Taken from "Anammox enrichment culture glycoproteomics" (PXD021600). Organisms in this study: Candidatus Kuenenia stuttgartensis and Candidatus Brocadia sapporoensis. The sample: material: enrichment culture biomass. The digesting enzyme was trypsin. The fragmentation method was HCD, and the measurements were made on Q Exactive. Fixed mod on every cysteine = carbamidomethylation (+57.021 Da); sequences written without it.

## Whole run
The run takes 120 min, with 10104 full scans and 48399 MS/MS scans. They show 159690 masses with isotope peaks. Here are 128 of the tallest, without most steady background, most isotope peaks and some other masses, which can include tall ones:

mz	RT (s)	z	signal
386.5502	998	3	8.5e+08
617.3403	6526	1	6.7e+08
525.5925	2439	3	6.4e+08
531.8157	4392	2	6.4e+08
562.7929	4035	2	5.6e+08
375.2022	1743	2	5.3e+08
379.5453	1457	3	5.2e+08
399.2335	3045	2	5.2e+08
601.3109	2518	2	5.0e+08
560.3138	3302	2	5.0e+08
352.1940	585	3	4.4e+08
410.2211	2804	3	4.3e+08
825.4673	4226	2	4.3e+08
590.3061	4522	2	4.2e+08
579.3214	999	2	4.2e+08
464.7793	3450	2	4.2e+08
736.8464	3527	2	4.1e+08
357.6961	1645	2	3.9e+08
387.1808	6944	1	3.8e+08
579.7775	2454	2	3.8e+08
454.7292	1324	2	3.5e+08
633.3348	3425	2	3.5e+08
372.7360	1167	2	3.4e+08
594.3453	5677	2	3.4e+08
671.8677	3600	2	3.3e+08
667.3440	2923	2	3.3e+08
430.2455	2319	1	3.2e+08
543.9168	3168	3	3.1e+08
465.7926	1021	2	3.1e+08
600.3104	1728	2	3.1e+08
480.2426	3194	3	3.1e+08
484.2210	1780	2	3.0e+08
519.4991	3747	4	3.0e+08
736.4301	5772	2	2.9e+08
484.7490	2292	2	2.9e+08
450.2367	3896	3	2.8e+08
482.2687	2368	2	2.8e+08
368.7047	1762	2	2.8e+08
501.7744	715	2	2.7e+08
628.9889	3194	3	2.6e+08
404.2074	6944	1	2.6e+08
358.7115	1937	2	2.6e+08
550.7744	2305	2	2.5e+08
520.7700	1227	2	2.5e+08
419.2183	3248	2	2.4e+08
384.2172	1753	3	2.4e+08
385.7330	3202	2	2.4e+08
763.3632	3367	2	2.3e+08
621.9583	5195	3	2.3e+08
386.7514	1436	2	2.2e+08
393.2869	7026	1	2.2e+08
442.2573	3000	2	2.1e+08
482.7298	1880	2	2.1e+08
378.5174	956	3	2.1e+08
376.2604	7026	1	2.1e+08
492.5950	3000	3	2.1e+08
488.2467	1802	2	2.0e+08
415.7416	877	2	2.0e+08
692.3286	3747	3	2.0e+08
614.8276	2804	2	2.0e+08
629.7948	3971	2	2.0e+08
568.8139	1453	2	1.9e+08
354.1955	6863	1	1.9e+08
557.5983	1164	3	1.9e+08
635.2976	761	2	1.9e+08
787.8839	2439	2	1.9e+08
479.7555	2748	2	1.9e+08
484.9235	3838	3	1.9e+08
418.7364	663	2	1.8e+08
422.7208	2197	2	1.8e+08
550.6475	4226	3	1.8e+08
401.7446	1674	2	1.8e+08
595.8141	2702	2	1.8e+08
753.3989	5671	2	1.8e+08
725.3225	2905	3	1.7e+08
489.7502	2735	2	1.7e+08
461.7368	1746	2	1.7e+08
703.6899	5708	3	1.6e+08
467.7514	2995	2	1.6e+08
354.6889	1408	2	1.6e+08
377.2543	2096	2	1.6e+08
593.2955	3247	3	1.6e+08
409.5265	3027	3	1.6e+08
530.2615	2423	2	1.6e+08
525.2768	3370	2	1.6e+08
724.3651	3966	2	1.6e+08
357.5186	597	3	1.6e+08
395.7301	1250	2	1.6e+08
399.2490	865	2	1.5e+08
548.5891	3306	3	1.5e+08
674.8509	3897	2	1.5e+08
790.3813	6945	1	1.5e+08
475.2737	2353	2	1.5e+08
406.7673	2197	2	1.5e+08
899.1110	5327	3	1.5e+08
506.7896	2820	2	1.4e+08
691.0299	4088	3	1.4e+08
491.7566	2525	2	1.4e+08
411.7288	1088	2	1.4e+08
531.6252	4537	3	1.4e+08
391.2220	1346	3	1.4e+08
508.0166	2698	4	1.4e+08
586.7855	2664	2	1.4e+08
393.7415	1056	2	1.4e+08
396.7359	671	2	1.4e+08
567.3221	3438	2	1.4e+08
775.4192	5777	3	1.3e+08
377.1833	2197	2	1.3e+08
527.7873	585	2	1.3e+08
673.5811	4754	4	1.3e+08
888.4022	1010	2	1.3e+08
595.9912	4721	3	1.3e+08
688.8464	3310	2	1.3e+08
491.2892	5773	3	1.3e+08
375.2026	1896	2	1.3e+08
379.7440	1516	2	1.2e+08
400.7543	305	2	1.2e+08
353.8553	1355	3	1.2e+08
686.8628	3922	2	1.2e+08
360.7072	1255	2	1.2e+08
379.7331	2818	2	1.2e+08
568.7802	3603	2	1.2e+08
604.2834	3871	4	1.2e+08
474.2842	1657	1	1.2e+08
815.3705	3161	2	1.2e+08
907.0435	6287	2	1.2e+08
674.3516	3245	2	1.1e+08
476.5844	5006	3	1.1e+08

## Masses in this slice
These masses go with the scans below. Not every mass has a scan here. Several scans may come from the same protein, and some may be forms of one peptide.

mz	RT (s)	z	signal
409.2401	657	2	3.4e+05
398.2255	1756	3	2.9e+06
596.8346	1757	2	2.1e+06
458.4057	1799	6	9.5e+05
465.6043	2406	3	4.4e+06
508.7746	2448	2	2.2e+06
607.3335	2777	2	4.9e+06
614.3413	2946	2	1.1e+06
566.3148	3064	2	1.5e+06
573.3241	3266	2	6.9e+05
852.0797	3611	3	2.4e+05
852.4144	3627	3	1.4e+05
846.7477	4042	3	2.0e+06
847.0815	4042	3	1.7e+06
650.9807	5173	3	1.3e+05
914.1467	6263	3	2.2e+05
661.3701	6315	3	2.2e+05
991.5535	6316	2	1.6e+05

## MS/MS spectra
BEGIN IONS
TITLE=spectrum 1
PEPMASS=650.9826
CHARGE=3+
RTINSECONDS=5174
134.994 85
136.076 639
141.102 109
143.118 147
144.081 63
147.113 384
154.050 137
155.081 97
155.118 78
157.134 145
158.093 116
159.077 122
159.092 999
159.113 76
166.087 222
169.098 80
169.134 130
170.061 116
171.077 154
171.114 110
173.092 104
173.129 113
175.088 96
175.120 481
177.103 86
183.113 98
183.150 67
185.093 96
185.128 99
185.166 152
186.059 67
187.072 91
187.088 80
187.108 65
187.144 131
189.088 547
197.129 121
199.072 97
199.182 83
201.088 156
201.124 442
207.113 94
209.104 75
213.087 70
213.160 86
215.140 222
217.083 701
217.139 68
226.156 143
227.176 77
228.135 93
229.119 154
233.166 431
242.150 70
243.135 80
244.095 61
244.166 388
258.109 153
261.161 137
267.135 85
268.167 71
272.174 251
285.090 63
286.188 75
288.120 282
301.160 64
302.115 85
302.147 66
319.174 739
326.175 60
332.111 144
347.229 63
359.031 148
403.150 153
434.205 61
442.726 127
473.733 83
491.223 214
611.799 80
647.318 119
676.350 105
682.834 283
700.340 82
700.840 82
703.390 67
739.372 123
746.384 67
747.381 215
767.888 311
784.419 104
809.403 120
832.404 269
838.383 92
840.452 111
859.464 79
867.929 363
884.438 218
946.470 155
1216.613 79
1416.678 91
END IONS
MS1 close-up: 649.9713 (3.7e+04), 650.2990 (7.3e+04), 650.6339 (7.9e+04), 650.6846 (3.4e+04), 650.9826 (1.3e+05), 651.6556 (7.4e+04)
Labelled peaks: 319.17: y(3) | 217.08: b(2) | 189.09: a(2) | 175.12: y(1) | 867.93: y(17)^2 | 767.89: y(15)^2 | 682.83: y(13)^2 | 288.12: b(3) | 832.40: y(16)^2 | 491.22: y(5) | 258.11: int. AEG | 739.37: y(14)^2 | 647.32: y(12)^2 | 158.09: y(1)-NH3 | 199.07: b(2)-H2O | 838.38: y(8) | 611.80: y(11)^2 | 242.15: int. GLA | 302.15: y(3)-NH3 | 301.16: y(3)-H2O | 434.21: y(4)
Matches: {"SEAEGLAALRDAFEGN[+0.9840]GSR": 0.99}
Source protein: SPFH domain / Band 7 family protein (KsCSTR_06150, Q1PZW6, Kuenenia stuttgartiensis)

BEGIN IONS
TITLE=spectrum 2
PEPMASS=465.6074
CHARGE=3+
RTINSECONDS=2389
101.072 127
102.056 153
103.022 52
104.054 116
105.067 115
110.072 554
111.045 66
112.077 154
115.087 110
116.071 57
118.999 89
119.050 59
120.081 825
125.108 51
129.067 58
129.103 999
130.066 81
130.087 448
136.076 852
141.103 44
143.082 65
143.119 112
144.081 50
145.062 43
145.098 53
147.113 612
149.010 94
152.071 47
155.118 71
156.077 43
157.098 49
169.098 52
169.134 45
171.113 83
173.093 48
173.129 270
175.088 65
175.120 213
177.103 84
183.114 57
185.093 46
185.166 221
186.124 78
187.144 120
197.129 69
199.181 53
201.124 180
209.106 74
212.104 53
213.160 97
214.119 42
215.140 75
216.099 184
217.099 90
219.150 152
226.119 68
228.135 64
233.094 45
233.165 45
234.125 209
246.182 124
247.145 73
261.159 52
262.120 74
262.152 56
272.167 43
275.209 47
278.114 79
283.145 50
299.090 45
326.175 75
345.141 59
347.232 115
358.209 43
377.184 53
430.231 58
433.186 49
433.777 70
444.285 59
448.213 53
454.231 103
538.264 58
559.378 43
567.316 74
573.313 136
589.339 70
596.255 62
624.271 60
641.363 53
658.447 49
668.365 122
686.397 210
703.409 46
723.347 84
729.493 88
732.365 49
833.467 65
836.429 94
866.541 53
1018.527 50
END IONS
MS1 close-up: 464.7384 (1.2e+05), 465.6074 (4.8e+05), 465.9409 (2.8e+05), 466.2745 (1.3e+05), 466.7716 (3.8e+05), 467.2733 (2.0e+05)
Labelled peaks: 129.10: y(1)-H2O | 147.11: y(1) | 110.07: imm(H) | 130.09: y(1)-NH3 | 173.13: a(2) | 201.12: b(2) | 102.06: imm(E) | 101.07: imm(Q) | 246.18: y(2) | 347.23: y(3) | 836.43: b(8) | 729.49: y(7) | 215.14: y(4)-NH3^2 | 433.78: y(8)^2 | 589.34: y(11)-NH3^2 | 345.14: int. SQE | 183.11: b(2)-H2O | 866.54: y(8) | 641.36: y(12)^2 | 658.45: y(6) | 559.38: y(5)
Matches: {"LSQEAHAVLVTVK": 0.99}
Source protein: SPFH domain / Band 7 family protein (KsCSTR_06150, Q1PZW6, Kuenenia stuttgartiensis)

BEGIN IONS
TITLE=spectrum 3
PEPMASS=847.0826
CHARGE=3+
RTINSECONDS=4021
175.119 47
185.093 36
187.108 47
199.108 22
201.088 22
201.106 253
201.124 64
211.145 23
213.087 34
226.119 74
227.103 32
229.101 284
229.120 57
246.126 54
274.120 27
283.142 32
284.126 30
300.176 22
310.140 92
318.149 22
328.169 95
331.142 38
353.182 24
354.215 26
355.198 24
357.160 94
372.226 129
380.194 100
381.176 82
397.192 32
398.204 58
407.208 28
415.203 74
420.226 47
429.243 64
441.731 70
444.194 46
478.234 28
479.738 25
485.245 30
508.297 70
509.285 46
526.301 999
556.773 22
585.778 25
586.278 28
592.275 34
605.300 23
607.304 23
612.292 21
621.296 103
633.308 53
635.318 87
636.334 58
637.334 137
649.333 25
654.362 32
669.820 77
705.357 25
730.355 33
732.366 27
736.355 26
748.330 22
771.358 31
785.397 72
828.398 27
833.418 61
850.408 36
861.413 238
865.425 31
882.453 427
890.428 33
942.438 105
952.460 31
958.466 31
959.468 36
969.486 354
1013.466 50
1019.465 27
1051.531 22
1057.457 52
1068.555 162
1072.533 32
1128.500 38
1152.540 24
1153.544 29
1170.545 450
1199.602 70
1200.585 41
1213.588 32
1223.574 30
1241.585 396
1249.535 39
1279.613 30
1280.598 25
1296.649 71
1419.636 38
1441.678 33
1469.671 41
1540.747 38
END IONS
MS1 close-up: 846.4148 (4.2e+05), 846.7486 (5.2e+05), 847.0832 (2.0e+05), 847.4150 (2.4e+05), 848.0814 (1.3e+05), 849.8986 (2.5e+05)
Labelled peaks: 526.30: y(5) | 1170.55: b(10) | 882.45: y(8) | 1241.59: b(11) | 969.49: y(9) | 229.10: int. PM | 201.11: int. PM-CO | 861.41: b(7) | 1068.56: y(10) | 637.33: y(6)-NH3 | 372.23: y(3) | 942.44: b(17)^2 | 621.30: b(11)^2 | 380.19: int. QPGP | 328.17: int. PMV | 357.16: int. PMQ | 310.14: int. PPD | 635.32: b(5) | 381.18: int. PPDA | 669.82: b(12)^2 | 415.20: int. PMVS | 226.12: int. QP | 785.40: y(7) | 1296.65: y(12) | 1199.60: y(11) | 441.73: y(8)^2 | 201.12: a(2) | 429.24: y(4) | 833.42: a(7) | 229.12: b(2) | 187.11: int. VS | 444.19: int. SPMQ | 1469.67: b(13) | 959.47: b(8) M+1 | 185.09: int. SP | 213.09: int. PD | 1441.68: a(13) | 227.10: int. PE | 283.14: int. QPG | 654.36: y(6) | 1213.59: a(11) | 952.46: y(9)-NH3 | 958.47: b(8) | 865.43: y(8)-NH3 | 1223.57: b(11)-H2O | 284.13: int. PDA | 1279.61: y(12)-NH3 | 485.25: y(9)^2 | 1153.54: b(10)-H2O M+1 | 478.23: int. PPDAP | 407.21: int. YSR | 586.28: b(10)^2 M+1 | 828.40: b(15)^2 | 732.37: b(6) | 354.22: y(3)-H2O | 479.74: b(8)^2 | 585.78: b(10)^2 | 1152.54: b(10)-H2O | 355.20: y(3)-NH3 | 1051.53: y(10)-NH3 | 318.15: int. MVS | 199.11: int. PE-CO | 612.29: b(11)-H2O^2
Matches: {"IDYSRPEPPDAPMVSPMQPGPQK selected as M+2": 0.99}
Source protein: SPFH domain / Band 7 family protein (KsCSTR_06150, Q1PZW6, Kuenenia stuttgartiensis)

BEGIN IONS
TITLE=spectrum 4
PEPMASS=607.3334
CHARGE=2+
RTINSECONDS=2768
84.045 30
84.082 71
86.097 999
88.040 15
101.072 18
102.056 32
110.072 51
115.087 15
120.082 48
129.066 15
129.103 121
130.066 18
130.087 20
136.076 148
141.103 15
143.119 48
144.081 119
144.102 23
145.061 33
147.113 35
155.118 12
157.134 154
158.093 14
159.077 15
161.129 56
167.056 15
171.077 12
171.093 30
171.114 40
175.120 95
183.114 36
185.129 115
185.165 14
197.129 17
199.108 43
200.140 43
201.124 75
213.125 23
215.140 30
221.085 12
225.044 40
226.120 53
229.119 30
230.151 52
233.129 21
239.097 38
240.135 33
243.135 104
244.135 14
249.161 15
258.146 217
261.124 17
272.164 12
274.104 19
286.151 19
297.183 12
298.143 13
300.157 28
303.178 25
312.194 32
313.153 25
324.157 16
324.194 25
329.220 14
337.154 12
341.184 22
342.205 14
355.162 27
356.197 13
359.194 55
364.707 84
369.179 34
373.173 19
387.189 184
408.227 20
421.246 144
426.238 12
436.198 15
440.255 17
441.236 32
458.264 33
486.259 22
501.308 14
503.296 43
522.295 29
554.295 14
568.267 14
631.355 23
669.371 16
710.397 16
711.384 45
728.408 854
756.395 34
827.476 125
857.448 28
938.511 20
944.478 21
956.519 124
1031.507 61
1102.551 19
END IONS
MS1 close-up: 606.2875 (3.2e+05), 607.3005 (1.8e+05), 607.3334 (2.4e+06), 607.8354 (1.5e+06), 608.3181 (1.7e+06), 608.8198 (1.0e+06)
Labelled peaks: 86.10: imm(L/I) | 728.41: y(6) | 258.15: b(3) | 387.19: b(4) | 827.48: y(7) | 956.52: y(8) | 243.14: int. IE | 175.12: y(1) | 364.71: y(6)^2 | 201.12: int. SI | 359.19: a(4) | 226.12: int. PQ | 230.15: a(3) | 143.12: int. GI-CO | 711.38: y(6)-NH3 | 503.30: y(4) | 171.11: int. GI | 183.11: int. SI-H2O | 369.18: b(4)-H2O | 240.14: b(3)-H2O | 145.06: b(2) | 458.26: a(5) | 102.06: imm(E) | 229.12: int. EV | 215.14: int. IE-CO | 84.05: imm(E-H2O) | 300.16: int. GIE | 313.15: int. PQS | 303.18: y(2) | 324.19: int. IEV-H2O | 631.36: y(5) | 486.26: b(5) | 938.51: y(8)-H2O | 286.15: y(2)-NH3 | 101.07: imm(Q) | 197.13: int. VP | 710.40: y(6)-H2O | 554.30: int. PQSIQ | 158.09: y(1)-NH3 | 342.21: int. IEV | 356.20: y(6)-NH3^2 | 426.24: int. PQSI
Matches: {"SGIEVPQSIQR": 0.99}
Source protein: SPFH domain / Band 7 family protein (KsCSTR_06150, Q1PZW6, Kuenenia stuttgartiensis)

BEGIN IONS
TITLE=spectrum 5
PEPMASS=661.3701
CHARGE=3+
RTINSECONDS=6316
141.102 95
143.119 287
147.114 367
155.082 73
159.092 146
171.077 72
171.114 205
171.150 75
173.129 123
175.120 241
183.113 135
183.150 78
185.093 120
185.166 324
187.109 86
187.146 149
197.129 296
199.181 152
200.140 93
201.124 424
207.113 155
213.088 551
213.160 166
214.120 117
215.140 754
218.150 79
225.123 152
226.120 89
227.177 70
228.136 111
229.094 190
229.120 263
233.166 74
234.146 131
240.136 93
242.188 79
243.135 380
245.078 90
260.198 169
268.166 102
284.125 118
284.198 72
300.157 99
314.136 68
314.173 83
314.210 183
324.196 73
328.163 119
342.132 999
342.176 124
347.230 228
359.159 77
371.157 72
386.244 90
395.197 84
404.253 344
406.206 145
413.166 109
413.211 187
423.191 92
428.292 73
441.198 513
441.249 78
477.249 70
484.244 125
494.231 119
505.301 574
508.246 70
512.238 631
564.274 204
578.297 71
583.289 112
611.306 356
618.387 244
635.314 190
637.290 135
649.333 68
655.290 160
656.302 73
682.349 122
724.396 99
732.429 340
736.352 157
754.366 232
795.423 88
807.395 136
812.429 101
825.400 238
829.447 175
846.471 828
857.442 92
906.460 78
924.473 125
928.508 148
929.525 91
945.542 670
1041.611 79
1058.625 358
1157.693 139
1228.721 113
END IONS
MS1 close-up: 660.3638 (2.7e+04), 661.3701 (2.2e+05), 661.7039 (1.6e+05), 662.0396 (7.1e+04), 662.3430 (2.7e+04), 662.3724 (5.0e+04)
Labelled peaks: 342.13: int. PDE | 846.47: y(8) | 215.14: a(2) | 945.54: y(9) | 512.24: int. PDEVA | 505.30: y(5) | 441.20: int. PDEV | 243.14: b(2) | 147.11: y(1) | 1058.63: y(10) | 611.31: int. PDEVAV | 404.25: y(4) | 732.43: y(7) | 618.39: y(6) | 825.40: b(8) | 754.37: b(7) | 347.23: y(3) | 829.45: y(8)-NH3 | 260.20: y(2) | 655.29: b(6) | 736.35: b(7)-H2O | 225.12: b(2)-H2O | 928.51: y(9)-NH3 | 1157.69: y(11) | 807.40: b(8)-H2O | 637.29: b(6)-H2O | 924.47: b(9) | 342.18: int. NNL | 328.16: int. VNN | 284.13: int. APD | 1228.72: y(12) | 413.17: int. APDE | 300.16: int. EVA | 386.24: y(4)-H2O | 314.17: b(3) | 242.19: y(2)-H2O | 906.46: b(9)-H2O | 441.25: int. IVNN | 284.20: int. AVI | 508.25: b(5)-H2O
Matches: {"ELAPDEVAVIVNNLTGSIK": 0.99}
Source protein: SPFH domain / Band 7 family protein (KsCSTR_06150, Q1PZW6, Kuenenia stuttgartiensis)

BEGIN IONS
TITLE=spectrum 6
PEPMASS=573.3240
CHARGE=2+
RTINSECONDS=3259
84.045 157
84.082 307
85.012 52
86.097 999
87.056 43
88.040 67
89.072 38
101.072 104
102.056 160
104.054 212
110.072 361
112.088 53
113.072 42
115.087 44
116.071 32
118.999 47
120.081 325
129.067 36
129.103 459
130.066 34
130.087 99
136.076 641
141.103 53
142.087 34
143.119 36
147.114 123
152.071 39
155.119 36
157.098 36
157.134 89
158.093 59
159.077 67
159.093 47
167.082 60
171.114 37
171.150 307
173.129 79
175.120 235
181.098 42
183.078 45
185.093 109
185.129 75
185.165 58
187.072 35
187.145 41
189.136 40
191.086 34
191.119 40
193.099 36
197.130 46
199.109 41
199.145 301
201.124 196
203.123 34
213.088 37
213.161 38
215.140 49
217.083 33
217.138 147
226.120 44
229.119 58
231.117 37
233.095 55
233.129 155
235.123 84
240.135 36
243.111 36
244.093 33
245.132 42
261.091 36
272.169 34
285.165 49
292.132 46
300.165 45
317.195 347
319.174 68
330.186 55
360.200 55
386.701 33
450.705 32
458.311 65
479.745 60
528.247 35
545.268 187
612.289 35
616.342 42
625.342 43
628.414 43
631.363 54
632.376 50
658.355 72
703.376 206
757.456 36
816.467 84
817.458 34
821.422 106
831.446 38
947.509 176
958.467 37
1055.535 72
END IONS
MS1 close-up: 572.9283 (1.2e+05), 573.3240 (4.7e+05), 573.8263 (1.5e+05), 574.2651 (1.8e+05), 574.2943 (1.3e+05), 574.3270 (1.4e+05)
Labelled peaks: 86.10: imm(L/I) | 317.20: y(2) | 171.15: a(2) | 199.15: b(2) | 104.05: imm(M) | 703.38: y(6) | 947.51: y(8) | 84.05: imm(Q-NH3) | 101.07: imm(Q) | 816.47: y(7) | 88.04: imm(D) | 330.19: b(3) | 300.17: y(2)-NH3 | 616.34: y(5) | 189.14: y(1)
Matches: {"VVMISAIDQR[+14.0157]": 0.50, "VVMISAID[+14.0157]QR": 0.05}
Positional isomers that this scan does not fully resolve.
Source protein: Two-component system response regulator (BIY37_12765, A0A1V6LWS0, Candidatus Brocadia), if the peptide is right

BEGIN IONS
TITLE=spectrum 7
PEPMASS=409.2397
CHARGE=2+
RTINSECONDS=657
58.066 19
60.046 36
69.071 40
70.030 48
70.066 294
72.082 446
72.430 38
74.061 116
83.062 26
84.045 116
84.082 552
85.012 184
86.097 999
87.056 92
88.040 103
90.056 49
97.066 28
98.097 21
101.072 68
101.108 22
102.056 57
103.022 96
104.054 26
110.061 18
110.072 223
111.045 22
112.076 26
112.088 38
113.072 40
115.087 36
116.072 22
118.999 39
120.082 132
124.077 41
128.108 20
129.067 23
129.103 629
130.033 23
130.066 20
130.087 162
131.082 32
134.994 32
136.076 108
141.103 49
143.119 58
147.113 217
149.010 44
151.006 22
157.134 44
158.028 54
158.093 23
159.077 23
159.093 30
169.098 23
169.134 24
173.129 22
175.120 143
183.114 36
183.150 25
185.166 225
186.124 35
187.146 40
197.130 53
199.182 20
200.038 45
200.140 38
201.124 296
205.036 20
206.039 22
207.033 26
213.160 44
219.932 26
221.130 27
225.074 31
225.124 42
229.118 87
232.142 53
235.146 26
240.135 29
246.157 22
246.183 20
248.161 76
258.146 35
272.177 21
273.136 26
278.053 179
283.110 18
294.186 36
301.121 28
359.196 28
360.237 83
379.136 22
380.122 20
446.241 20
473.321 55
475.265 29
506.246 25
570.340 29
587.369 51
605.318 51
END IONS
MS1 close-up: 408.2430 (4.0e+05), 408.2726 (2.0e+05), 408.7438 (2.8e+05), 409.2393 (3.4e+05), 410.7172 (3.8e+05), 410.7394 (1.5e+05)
Labelled peaks: 86.10: imm(L/I) | 129.10: y(1)-H2O | 84.08: imm(K-NH3) | 72.08: imm(V) | 185.17: a(2) | 147.11: y(1) | 130.09: y(1)-NH3 | 84.05: imm(E-H2O) | 74.06: imm(T) | 248.16: y(2) | 102.06: imm(E) | 605.32: y(5) | 213.16: b(2) | 359.20: y(3)-H2O | 506.25: y(4) | 101.11: imm(K)
Matches: {"VIVEETK": 0.45}
Source protein: SPFH domain / Band 7 family protein (KsCSTR_06150, Q1PZW6, Kuenenia stuttgartiensis), if the peptide is right

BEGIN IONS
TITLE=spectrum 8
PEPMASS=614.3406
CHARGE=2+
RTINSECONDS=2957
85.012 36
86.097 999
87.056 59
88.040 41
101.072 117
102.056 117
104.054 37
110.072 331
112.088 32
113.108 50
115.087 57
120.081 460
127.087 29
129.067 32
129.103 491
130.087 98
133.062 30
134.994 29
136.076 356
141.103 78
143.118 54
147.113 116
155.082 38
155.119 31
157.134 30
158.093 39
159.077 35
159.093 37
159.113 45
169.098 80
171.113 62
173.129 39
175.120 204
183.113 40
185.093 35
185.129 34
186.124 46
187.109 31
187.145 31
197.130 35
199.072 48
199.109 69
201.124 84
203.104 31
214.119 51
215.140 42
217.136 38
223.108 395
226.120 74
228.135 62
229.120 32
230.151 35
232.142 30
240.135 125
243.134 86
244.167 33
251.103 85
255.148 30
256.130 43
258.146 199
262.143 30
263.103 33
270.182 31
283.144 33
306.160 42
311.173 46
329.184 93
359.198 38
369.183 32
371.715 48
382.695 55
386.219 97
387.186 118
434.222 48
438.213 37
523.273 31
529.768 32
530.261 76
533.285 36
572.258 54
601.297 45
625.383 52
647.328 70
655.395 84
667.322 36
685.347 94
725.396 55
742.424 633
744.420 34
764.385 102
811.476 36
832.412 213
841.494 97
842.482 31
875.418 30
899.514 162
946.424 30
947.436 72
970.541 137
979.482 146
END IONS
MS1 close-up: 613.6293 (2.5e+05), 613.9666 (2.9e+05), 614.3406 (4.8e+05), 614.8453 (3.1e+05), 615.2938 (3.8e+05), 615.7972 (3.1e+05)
Labelled peaks: none
Matches: no peptide assigned

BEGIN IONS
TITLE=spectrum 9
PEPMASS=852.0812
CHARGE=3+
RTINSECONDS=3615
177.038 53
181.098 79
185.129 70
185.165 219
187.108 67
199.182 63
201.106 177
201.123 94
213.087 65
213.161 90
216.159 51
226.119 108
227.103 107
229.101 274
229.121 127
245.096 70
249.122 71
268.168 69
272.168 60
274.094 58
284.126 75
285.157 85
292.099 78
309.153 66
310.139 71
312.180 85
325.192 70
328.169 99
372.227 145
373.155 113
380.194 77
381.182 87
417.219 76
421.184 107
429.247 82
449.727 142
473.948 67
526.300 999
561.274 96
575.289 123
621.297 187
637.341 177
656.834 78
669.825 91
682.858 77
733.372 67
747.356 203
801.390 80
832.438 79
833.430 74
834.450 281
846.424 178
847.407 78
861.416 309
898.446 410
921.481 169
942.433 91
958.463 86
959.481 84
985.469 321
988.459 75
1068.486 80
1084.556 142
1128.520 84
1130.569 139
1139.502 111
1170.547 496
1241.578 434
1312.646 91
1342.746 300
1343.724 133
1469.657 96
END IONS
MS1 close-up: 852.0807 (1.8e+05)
Labelled peaks: 526.30: y(5) | 1170.55: b(10) | 1241.58: b(11) | 898.45: y(8) | 985.47: y(9) | 861.42: b(7) | 834.45: y(8)-CH4SO | 229.10: int. PM | 621.30: b(11)^2 | 637.34: y(6)-NH3 | 201.11: int. PM-CO | 921.48: y(9)-CH4SO | 372.23: y(3) | 449.73: y(8)^2 | 1084.56: y(10) | 229.12: b(2) | 373.16: int. PM[+15.9949]Q | 226.12: int. QP | 227.10: int. PE | 328.17: int. PMV | 1469.66: b(13) | 201.12: a(2) | 669.83: b(12)^2 | 1312.65: y(12) | 958.46: b(8) | 429.25: y(4) | 801.39: y(7) | 656.83: y(12)^2 | 380.19: int. QPGP | 284.13: int. PDA | 310.14: int. PPD | 245.10: int. PM[+15.9949] | 187.11: int. VS | 309.15: b(5)-H2O^2 | 213.09: int. PD
Matches: {"IDYSRPEPPDAPMVSPM[+15.9949]QPGPQK selected as M+1": 0.98}
Source protein: SPFH domain / Band 7 family protein (KsCSTR_06150, Q1PZW6, Kuenenia stuttgartiensis)

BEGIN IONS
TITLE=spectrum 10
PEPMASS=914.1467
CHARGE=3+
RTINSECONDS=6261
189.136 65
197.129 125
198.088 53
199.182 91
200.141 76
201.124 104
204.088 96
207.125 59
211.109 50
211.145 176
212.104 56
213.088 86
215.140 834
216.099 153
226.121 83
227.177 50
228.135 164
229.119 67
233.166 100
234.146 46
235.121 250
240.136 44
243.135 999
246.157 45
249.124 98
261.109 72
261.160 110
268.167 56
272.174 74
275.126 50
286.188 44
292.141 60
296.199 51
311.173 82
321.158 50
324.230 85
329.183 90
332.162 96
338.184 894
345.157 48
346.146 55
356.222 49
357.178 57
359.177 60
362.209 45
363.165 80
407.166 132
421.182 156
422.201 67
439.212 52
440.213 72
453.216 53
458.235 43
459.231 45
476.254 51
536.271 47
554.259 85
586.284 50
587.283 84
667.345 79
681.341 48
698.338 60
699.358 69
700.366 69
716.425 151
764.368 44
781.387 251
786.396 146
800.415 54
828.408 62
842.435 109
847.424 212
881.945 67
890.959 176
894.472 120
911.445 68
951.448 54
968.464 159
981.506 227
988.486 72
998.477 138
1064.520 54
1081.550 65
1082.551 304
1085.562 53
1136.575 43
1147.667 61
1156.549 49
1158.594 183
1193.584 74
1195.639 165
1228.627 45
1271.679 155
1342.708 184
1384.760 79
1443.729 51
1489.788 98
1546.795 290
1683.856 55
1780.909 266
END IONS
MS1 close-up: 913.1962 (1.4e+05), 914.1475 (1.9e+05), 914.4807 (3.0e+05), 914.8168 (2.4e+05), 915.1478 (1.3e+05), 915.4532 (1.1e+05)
Labelled peaks: 243.14: b(2) | 338.18: y(2) | 215.14: a(2) | 1082.55: y(9) | 1546.80: y(13) | 1780.91: y(15) | 781.39: y(6) | 235.12: int. PH | 981.51: y(8) | 1342.71: y(11) | 890.96: y(15)^2 | 1195.64: y(10) | 228.14: int. IN | 421.18: int. EPHG | 216.10: int. NT | 894.47: y(7) | 261.16: int. FL | 842.44: y(14)^2 | 201.12: int. SI | 233.17: int. FL-CO | 249.12: int. TF | 1489.79: y(12) | 329.18: int. INT | 554.26: y(4) | 311.17: int. INT-H2O | 667.35: y(5) | 200.14: int. IN-CO | 700.37: b(6)-H2O | 881.95: y(15)-H2O^2 | 292.14: int. PHG | 207.13: int. PH-CO | 357.18: int. EIN | 1683.86: y(14) | 198.09: int. NT-H2O | 453.22: y(3) | 1085.56: y(18)^2 | 439.21: int. PHGF | 476.25: int. INTF | 321.16: y(2)-NH3 | 586.28: int. PHGFF | 356.22: b(3) | 362.21: int. TFL | 764.37: y(6)-NH3
Matches: {"LEINTFLEPHGFFLTSINLTDYR": 0.90}
Source protein: SPFH domain / Band 7 family protein (KsCSTR_06150, Q1PZW6, Kuenenia stuttgartiensis)

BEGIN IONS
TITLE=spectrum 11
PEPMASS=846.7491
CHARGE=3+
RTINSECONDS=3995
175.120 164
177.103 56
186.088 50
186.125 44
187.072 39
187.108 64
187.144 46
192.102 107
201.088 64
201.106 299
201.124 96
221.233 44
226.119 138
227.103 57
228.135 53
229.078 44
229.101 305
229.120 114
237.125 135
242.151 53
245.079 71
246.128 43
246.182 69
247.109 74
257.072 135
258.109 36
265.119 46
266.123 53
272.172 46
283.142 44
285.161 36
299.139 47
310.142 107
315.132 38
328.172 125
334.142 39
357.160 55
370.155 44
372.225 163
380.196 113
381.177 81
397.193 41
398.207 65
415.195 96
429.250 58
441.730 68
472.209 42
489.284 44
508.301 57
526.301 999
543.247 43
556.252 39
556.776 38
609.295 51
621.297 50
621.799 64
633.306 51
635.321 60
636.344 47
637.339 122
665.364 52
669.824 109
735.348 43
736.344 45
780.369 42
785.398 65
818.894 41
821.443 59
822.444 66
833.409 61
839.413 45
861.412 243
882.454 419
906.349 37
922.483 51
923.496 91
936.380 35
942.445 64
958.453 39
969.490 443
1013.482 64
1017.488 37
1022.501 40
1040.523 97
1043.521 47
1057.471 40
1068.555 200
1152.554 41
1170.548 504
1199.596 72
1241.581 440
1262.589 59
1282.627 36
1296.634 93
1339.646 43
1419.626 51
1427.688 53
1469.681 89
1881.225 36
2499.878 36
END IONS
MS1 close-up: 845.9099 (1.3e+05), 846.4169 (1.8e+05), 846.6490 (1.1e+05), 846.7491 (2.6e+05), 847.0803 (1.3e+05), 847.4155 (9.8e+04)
Labelled peaks: 526.30: y(5) | 1170.55: b(10) | 969.49: y(9) | 1241.58: b(11) | 882.45: y(8) | 229.10: int. PM | 201.11: int. PM-CO | 861.41: b(7) | 1068.56: y(10) | 372.23: y(3) | 226.12: int. QP | 328.17: int. PMV | 637.34: y(6)-NH3 | 229.12: b(2) | 380.20: int. QPGP | 669.82: b(12)^2 | 310.14: int. PPD | 201.12: a(2) | 1296.63: y(12) | 1469.68: b(13) | 381.18: int. PPDA | 1199.60: y(11) | 441.73: y(8)^2 | 785.40: y(7) | 621.80: b(11)^2 M+1 | 187.11: int. VS | 942.45: b(17)^2 | 635.32: b(5) | 429.25: y(4) | 227.10: int. PE | 357.16: int. PMQ | 621.30: b(11)^2 | 283.14: int. QPG | 735.35: b(13)^2 | 1152.55: b(10)-H2O | 187.07: int. DA | 958.45: b(8)
Matches: {"IDYSRPEPPDAPMVSPMQPGPQK selected as M+1": 0.99}
Source protein: SPFH domain / Band 7 family protein (KsCSTR_06150, Q1PZW6, Kuenenia stuttgartiensis)

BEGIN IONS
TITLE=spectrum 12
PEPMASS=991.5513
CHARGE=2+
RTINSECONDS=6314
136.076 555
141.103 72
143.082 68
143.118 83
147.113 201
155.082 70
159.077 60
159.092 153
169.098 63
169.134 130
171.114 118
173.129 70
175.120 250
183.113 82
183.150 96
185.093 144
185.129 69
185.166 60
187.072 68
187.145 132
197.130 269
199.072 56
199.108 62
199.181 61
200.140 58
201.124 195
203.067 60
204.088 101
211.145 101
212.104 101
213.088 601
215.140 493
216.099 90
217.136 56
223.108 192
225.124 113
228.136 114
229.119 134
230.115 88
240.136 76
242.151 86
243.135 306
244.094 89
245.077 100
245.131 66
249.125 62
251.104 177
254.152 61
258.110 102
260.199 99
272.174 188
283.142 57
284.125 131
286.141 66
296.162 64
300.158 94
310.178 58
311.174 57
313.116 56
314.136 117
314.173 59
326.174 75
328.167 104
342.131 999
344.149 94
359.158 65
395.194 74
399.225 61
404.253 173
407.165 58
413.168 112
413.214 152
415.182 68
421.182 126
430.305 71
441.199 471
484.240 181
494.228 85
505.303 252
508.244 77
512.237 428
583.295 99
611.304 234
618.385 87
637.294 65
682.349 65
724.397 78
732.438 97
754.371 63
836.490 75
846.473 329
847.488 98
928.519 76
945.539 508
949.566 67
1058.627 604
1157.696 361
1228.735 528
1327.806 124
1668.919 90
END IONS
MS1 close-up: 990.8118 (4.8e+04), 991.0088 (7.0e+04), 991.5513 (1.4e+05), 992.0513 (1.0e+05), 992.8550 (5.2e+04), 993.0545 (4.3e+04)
The same neutral mass as scan 5, at another charge and at about the same time. The peaks in common include scan 5's y(5), y(6), y(7), y(8), y(9), y(10), y(11) and y(12).
Labelled peaks: 342.13: int. PDE | 1058.63: y(10) | 1228.74: y(12) | 945.54: y(9) | 215.14: a(2) | 441.20: int. PDEV | 512.24: int. PDEVA | 1157.70: y(11) | 846.47: y(8) | 243.14: b(2) | 505.30: y(5) | 611.30: int. PDEVAV | 147.11: y(1) | 404.25: y(4) | 284.13: int. APD | 1327.81: y(13) | 225.12: b(2)-H2O | 413.17: int. APDE | 260.20: y(2) | 732.44: y(7) | 300.16: int. EVA | 344.15: int. DEV | 1668.92: y(16) | 618.39: y(6) | 508.24: b(5)-H2O | 928.52: y(9)-NH3 | 415.18: int. DEVA | 637.29: b(6)-H2O | 296.16: b(3)-H2O | 754.37: b(7) | 399.23: int. EVAV | 314.17: b(3)
Matches: {"ELAPDEVAVIVNNLTGSIK": 0.99}
Source protein: SPFH domain / Band 7 family protein (KsCSTR_06150, Q1PZW6, Kuenenia stuttgartiensis)

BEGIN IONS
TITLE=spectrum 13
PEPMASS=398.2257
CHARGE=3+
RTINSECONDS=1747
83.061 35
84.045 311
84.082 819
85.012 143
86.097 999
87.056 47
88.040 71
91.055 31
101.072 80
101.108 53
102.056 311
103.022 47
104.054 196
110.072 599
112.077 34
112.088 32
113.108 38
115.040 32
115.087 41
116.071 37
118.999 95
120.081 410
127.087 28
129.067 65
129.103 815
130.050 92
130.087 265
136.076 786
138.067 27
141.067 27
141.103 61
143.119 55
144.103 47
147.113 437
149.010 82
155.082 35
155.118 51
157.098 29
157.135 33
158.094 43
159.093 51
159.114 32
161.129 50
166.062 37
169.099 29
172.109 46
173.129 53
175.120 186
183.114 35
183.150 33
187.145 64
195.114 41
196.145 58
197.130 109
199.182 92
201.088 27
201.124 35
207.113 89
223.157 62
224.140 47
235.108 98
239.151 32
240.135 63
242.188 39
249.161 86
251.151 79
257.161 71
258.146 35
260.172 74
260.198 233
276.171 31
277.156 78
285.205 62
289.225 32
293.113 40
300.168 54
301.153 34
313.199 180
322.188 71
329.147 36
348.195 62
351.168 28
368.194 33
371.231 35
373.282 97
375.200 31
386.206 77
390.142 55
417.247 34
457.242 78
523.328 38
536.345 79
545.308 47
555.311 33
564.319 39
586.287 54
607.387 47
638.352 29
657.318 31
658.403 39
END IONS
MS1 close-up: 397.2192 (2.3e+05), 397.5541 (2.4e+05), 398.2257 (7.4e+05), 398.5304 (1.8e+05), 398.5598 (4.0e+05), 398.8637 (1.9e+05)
Labelled peaks: 86.10: imm(L/I) | 84.08: imm(K-NH3) | 129.10: y(1)-H2O | 136.08: imm(Y) | 147.11: y(1) | 84.05: imm(E-H2O) | 102.06: imm(E) | 130.09: y(1)-NH3 | 260.20: y(2) | 373.28: y(3) | 101.07: imm(Q) | 536.35: y(4) | 457.24: b(4) | 386.21: b(3) | 257.16: b(2) | 187.15: y(3)^2 | 240.14: b(2)-NH3 | 348.20: int. AYL | 586.29: b(5) | 101.11: a(1) | 607.39: y(5) | 242.19: y(2)-H2O | 329.15: int. QEA | 368.19: b(3)-H2O | 239.15: b(2)-H2O | 657.32: b(6)
Matches: {"KQEAEAYLIK": 0.99}
Source protein: SPFH domain / Band 7 family protein (KsCSTR_06150, Q1PZW6, Kuenenia stuttgartiensis)

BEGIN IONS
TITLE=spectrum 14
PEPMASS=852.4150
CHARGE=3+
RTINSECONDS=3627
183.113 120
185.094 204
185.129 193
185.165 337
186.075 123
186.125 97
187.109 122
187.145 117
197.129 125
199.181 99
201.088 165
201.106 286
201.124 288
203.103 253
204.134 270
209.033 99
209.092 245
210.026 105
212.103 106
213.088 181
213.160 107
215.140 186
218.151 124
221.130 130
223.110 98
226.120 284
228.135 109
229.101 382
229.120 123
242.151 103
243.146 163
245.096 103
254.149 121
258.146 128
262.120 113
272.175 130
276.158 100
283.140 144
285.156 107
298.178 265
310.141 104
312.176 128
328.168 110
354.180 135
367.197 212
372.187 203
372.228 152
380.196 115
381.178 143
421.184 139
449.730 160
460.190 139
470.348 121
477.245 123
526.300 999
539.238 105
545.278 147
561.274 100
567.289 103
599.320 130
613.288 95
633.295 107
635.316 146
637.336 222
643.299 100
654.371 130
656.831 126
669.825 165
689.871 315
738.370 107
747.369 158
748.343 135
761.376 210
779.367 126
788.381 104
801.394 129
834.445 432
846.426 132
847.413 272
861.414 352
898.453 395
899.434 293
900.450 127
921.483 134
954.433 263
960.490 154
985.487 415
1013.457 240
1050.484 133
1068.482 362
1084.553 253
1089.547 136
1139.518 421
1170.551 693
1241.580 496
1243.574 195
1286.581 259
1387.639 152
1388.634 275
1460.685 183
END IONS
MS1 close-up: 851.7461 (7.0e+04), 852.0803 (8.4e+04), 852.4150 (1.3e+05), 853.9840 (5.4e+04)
Labelled peaks: 526.30: y(5) | 1170.55: b(10) | 1241.58: b(11) | 985.49: y(9) | 898.45: y(8) | 861.41: b(7) | 201.12: a(2) | 1084.55: y(10) | 637.34: y(6)-NH3 | 669.83: b(12)^2 | 449.73: y(8)^2 | 372.23: y(3) | 635.32: b(5) | 283.14: int. QPG | 381.18: int. PPDA | 460.19: int. SPM[+15.9949]Q | 921.48: y(9)-CH4SO | 654.37: y(6) | 801.39: y(7) | 258.15: y(2)-NH3 | 656.83: y(12)^2 | 229.12: b(2) | 380.20: int. QPGP | 310.14: int. PPD
Matches: {"IDYSRPEPPDAPMVSPM[+15.9949]QPGPQK selected as M+2": 0.98}
Source protein: SPFH domain / Band 7 family protein (KsCSTR_06150, Q1PZW6, Kuenenia stuttgartiensis)

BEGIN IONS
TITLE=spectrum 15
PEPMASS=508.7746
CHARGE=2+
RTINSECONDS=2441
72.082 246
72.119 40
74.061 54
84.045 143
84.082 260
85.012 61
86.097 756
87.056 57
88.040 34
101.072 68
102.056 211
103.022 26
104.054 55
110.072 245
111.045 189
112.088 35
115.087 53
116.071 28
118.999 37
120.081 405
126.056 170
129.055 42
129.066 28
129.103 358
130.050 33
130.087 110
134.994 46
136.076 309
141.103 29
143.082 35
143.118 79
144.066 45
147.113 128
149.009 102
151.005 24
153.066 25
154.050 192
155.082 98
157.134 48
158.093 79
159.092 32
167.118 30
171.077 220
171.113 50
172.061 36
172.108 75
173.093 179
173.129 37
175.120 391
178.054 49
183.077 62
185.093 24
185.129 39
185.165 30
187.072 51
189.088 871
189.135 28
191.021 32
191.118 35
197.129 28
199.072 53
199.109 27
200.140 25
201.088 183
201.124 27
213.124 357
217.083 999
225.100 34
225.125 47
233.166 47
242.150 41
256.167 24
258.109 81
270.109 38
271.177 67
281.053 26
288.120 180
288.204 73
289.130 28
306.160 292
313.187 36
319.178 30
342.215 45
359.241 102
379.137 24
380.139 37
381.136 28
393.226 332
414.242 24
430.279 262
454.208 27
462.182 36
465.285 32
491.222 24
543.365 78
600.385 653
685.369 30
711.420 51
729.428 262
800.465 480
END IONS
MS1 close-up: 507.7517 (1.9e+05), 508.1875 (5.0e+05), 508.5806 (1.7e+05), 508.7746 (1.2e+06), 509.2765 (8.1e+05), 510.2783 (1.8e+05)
Against scan 1, the neutral mass is about 934.39 Da lighter. Recurring here: that scan's b(2), b(3) and y(1).
Labelled peaks: 217.08: b(2) | 189.09: a(2) | 86.10: imm(L/I) | 600.39: y(6) | 800.47: y(8) | 175.12: y(1) | 729.43: y(7) | 430.28: y(4) | 102.06: imm(E) | 201.09: int. EA | 288.12: b(3) | 173.09: int. EA-CO | 84.05: imm(E-H2O) | 359.24: y(3) | 258.11: int. AEG | 158.09: y(1)-NH3 | 143.12: int. GL-CO | 543.37: y(5) | 288.20: y(2) | 271.18: y(2)-NH3 | 183.08: int. EA-H2O | 115.09: int. AA-CO | 199.07: b(2)-H2O | 711.42: y(7)-H2O | 187.07: int. EG | 171.11: int. GL | 157.13: int. LA-CO | 342.22: y(3)-NH3 | 242.15: int. GLA | 185.13: int. LA | 270.11: b(3)-H2O | 313.19: int. GLAA | 112.09: imm(R-NH3) | 143.08: int. AA | 256.17: int. LAA
Matches: {"SEAEGLAALR": 0.99}
Source protein: SPFH domain / Band 7 family protein (KsCSTR_06150, Q1PZW6, Kuenenia stuttgartiensis)

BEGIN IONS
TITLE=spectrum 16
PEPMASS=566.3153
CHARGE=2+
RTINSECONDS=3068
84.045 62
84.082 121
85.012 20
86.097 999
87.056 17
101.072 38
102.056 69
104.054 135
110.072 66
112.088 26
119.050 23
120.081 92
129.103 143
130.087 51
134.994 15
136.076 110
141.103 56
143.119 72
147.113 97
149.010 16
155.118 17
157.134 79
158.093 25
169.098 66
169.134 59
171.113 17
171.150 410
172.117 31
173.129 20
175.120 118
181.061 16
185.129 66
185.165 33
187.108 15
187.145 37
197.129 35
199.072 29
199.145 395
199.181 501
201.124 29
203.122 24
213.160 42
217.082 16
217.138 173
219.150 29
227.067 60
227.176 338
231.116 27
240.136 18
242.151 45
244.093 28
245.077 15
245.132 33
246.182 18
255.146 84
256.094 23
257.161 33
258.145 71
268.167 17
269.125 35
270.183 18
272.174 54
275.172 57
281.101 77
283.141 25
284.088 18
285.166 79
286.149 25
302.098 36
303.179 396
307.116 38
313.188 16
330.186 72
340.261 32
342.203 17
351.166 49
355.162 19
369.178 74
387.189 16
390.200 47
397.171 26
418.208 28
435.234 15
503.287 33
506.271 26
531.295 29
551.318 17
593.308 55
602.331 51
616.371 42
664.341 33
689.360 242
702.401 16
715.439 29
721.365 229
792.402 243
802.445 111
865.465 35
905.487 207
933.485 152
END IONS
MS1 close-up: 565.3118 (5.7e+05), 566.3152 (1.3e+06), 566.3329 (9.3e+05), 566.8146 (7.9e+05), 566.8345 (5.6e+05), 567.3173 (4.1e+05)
Labelled peaks: 86.10: imm(L/I) | 171.15: a(2) | 303.18: y(2) | 199.15: b(2) | 689.36: y(6) | 933.49: y(8) | 104.05: imm(M) | 175.12: y(1) | 802.45: y(7) | 285.17: y(2)-H2O | 330.19: b(3) | 84.05: imm(Q-NH3) | 602.33: y(5) | 101.07: imm(Q) | 531.30: y(4) | 418.21: y(3) | 112.09: imm(R-NH3) | 286.15: y(2)-NH3 | 158.09: y(1)-NH3 | 387.19: int. SAID
Matches: {"VVMISAIDQR": 0.99}
Source protein: Two-component system response regulator (BIY37_12765, A0A1V6LWS0, Candidatus Brocadia)
Probable second peptide in the scan: LIIAGASAYPR, 2+, precursor 566.33. Ions: 227.18: b(2) | 272.17: y(2) | 340.26: b(3) | 435.23: y(3) | 506.27: y(4) | 593.31: y(5) | 664.34: y(6) | 721.37: y(7) | 792.40: y(8) | 905.49: y(9)

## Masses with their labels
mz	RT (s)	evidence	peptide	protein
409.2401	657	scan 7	VIVEETK (only a guess)	SPFH domain / Band 7 family protein (Q1PZW6), if the peptide is right
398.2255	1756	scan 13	KQEAEAYLIK	SPFH domain / Band 7 family protein (Q1PZW6)
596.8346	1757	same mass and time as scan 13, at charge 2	KQEAEAYLIK	SPFH domain / Band 7 family protein (Q1PZW6)
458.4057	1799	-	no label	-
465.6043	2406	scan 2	LSQEAHAVLVTVK	SPFH domain / Band 7 family protein (Q1PZW6)
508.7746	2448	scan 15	SEAEGLAALR	SPFH domain / Band 7 family protein (Q1PZW6)
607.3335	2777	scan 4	SGIEVPQSIQR	SPFH domain / Band 7 family protein (Q1PZW6)
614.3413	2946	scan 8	no label	-
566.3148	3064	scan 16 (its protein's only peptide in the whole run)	VVMISAIDQR	Two-component system response regulator (A0A1V6LWS0) (rests on one peptide)
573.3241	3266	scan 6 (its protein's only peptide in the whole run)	VVMISAIDQR[+14.0157] (uncertain)	Two-component system response regulator (A0A1V6LWS0), if the peptide is right (rests on one peptide)
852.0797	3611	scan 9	IDYSRPEPPDAPMVSPM[+15.9949]QPGPQK selected as M+1	SPFH domain / Band 7 family protein (Q1PZW6)
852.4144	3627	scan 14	IDYSRPEPPDAPMVSPM[+15.9949]QPGPQK selected as M+2	SPFH domain / Band 7 family protein (Q1PZW6)
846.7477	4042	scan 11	IDYSRPEPPDAPMVSPMQPGPQK selected as M+1	SPFH domain / Band 7 family protein (Q1PZW6)
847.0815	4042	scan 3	IDYSRPEPPDAPMVSPMQPGPQK selected as M+2	SPFH domain / Band 7 family protein (Q1PZW6)
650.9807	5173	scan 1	SEAEGLAALRDAFEGN[+0.9840]GSR	SPFH domain / Band 7 family protein (Q1PZW6)
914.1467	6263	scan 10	LEINTFLEPHGFFLTSINLTDYR	SPFH domain / Band 7 family protein (Q1PZW6)
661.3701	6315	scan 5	ELAPDEVAVIVNNLTGSIK	SPFH domain / Band 7 family protein (Q1PZW6)
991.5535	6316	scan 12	ELAPDEVAVIVNNLTGSIK	SPFH domain / Band 7 family protein (Q1PZW6)

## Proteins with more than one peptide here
- Scans 1, 2, 3, 4, 5, 9, 10, 11, 12, 13, 14 and 15: 8 peptides of SPFH domain / Band 7 family protein (KsCSTR_06150, Q1PZW6, Kuenenia stuttgartiensis). These scans cover residues 42-60, 182-204, 274-283, 295-326, 350-360 and 370-392 of its 394 residues. Scan 7 may belong here too.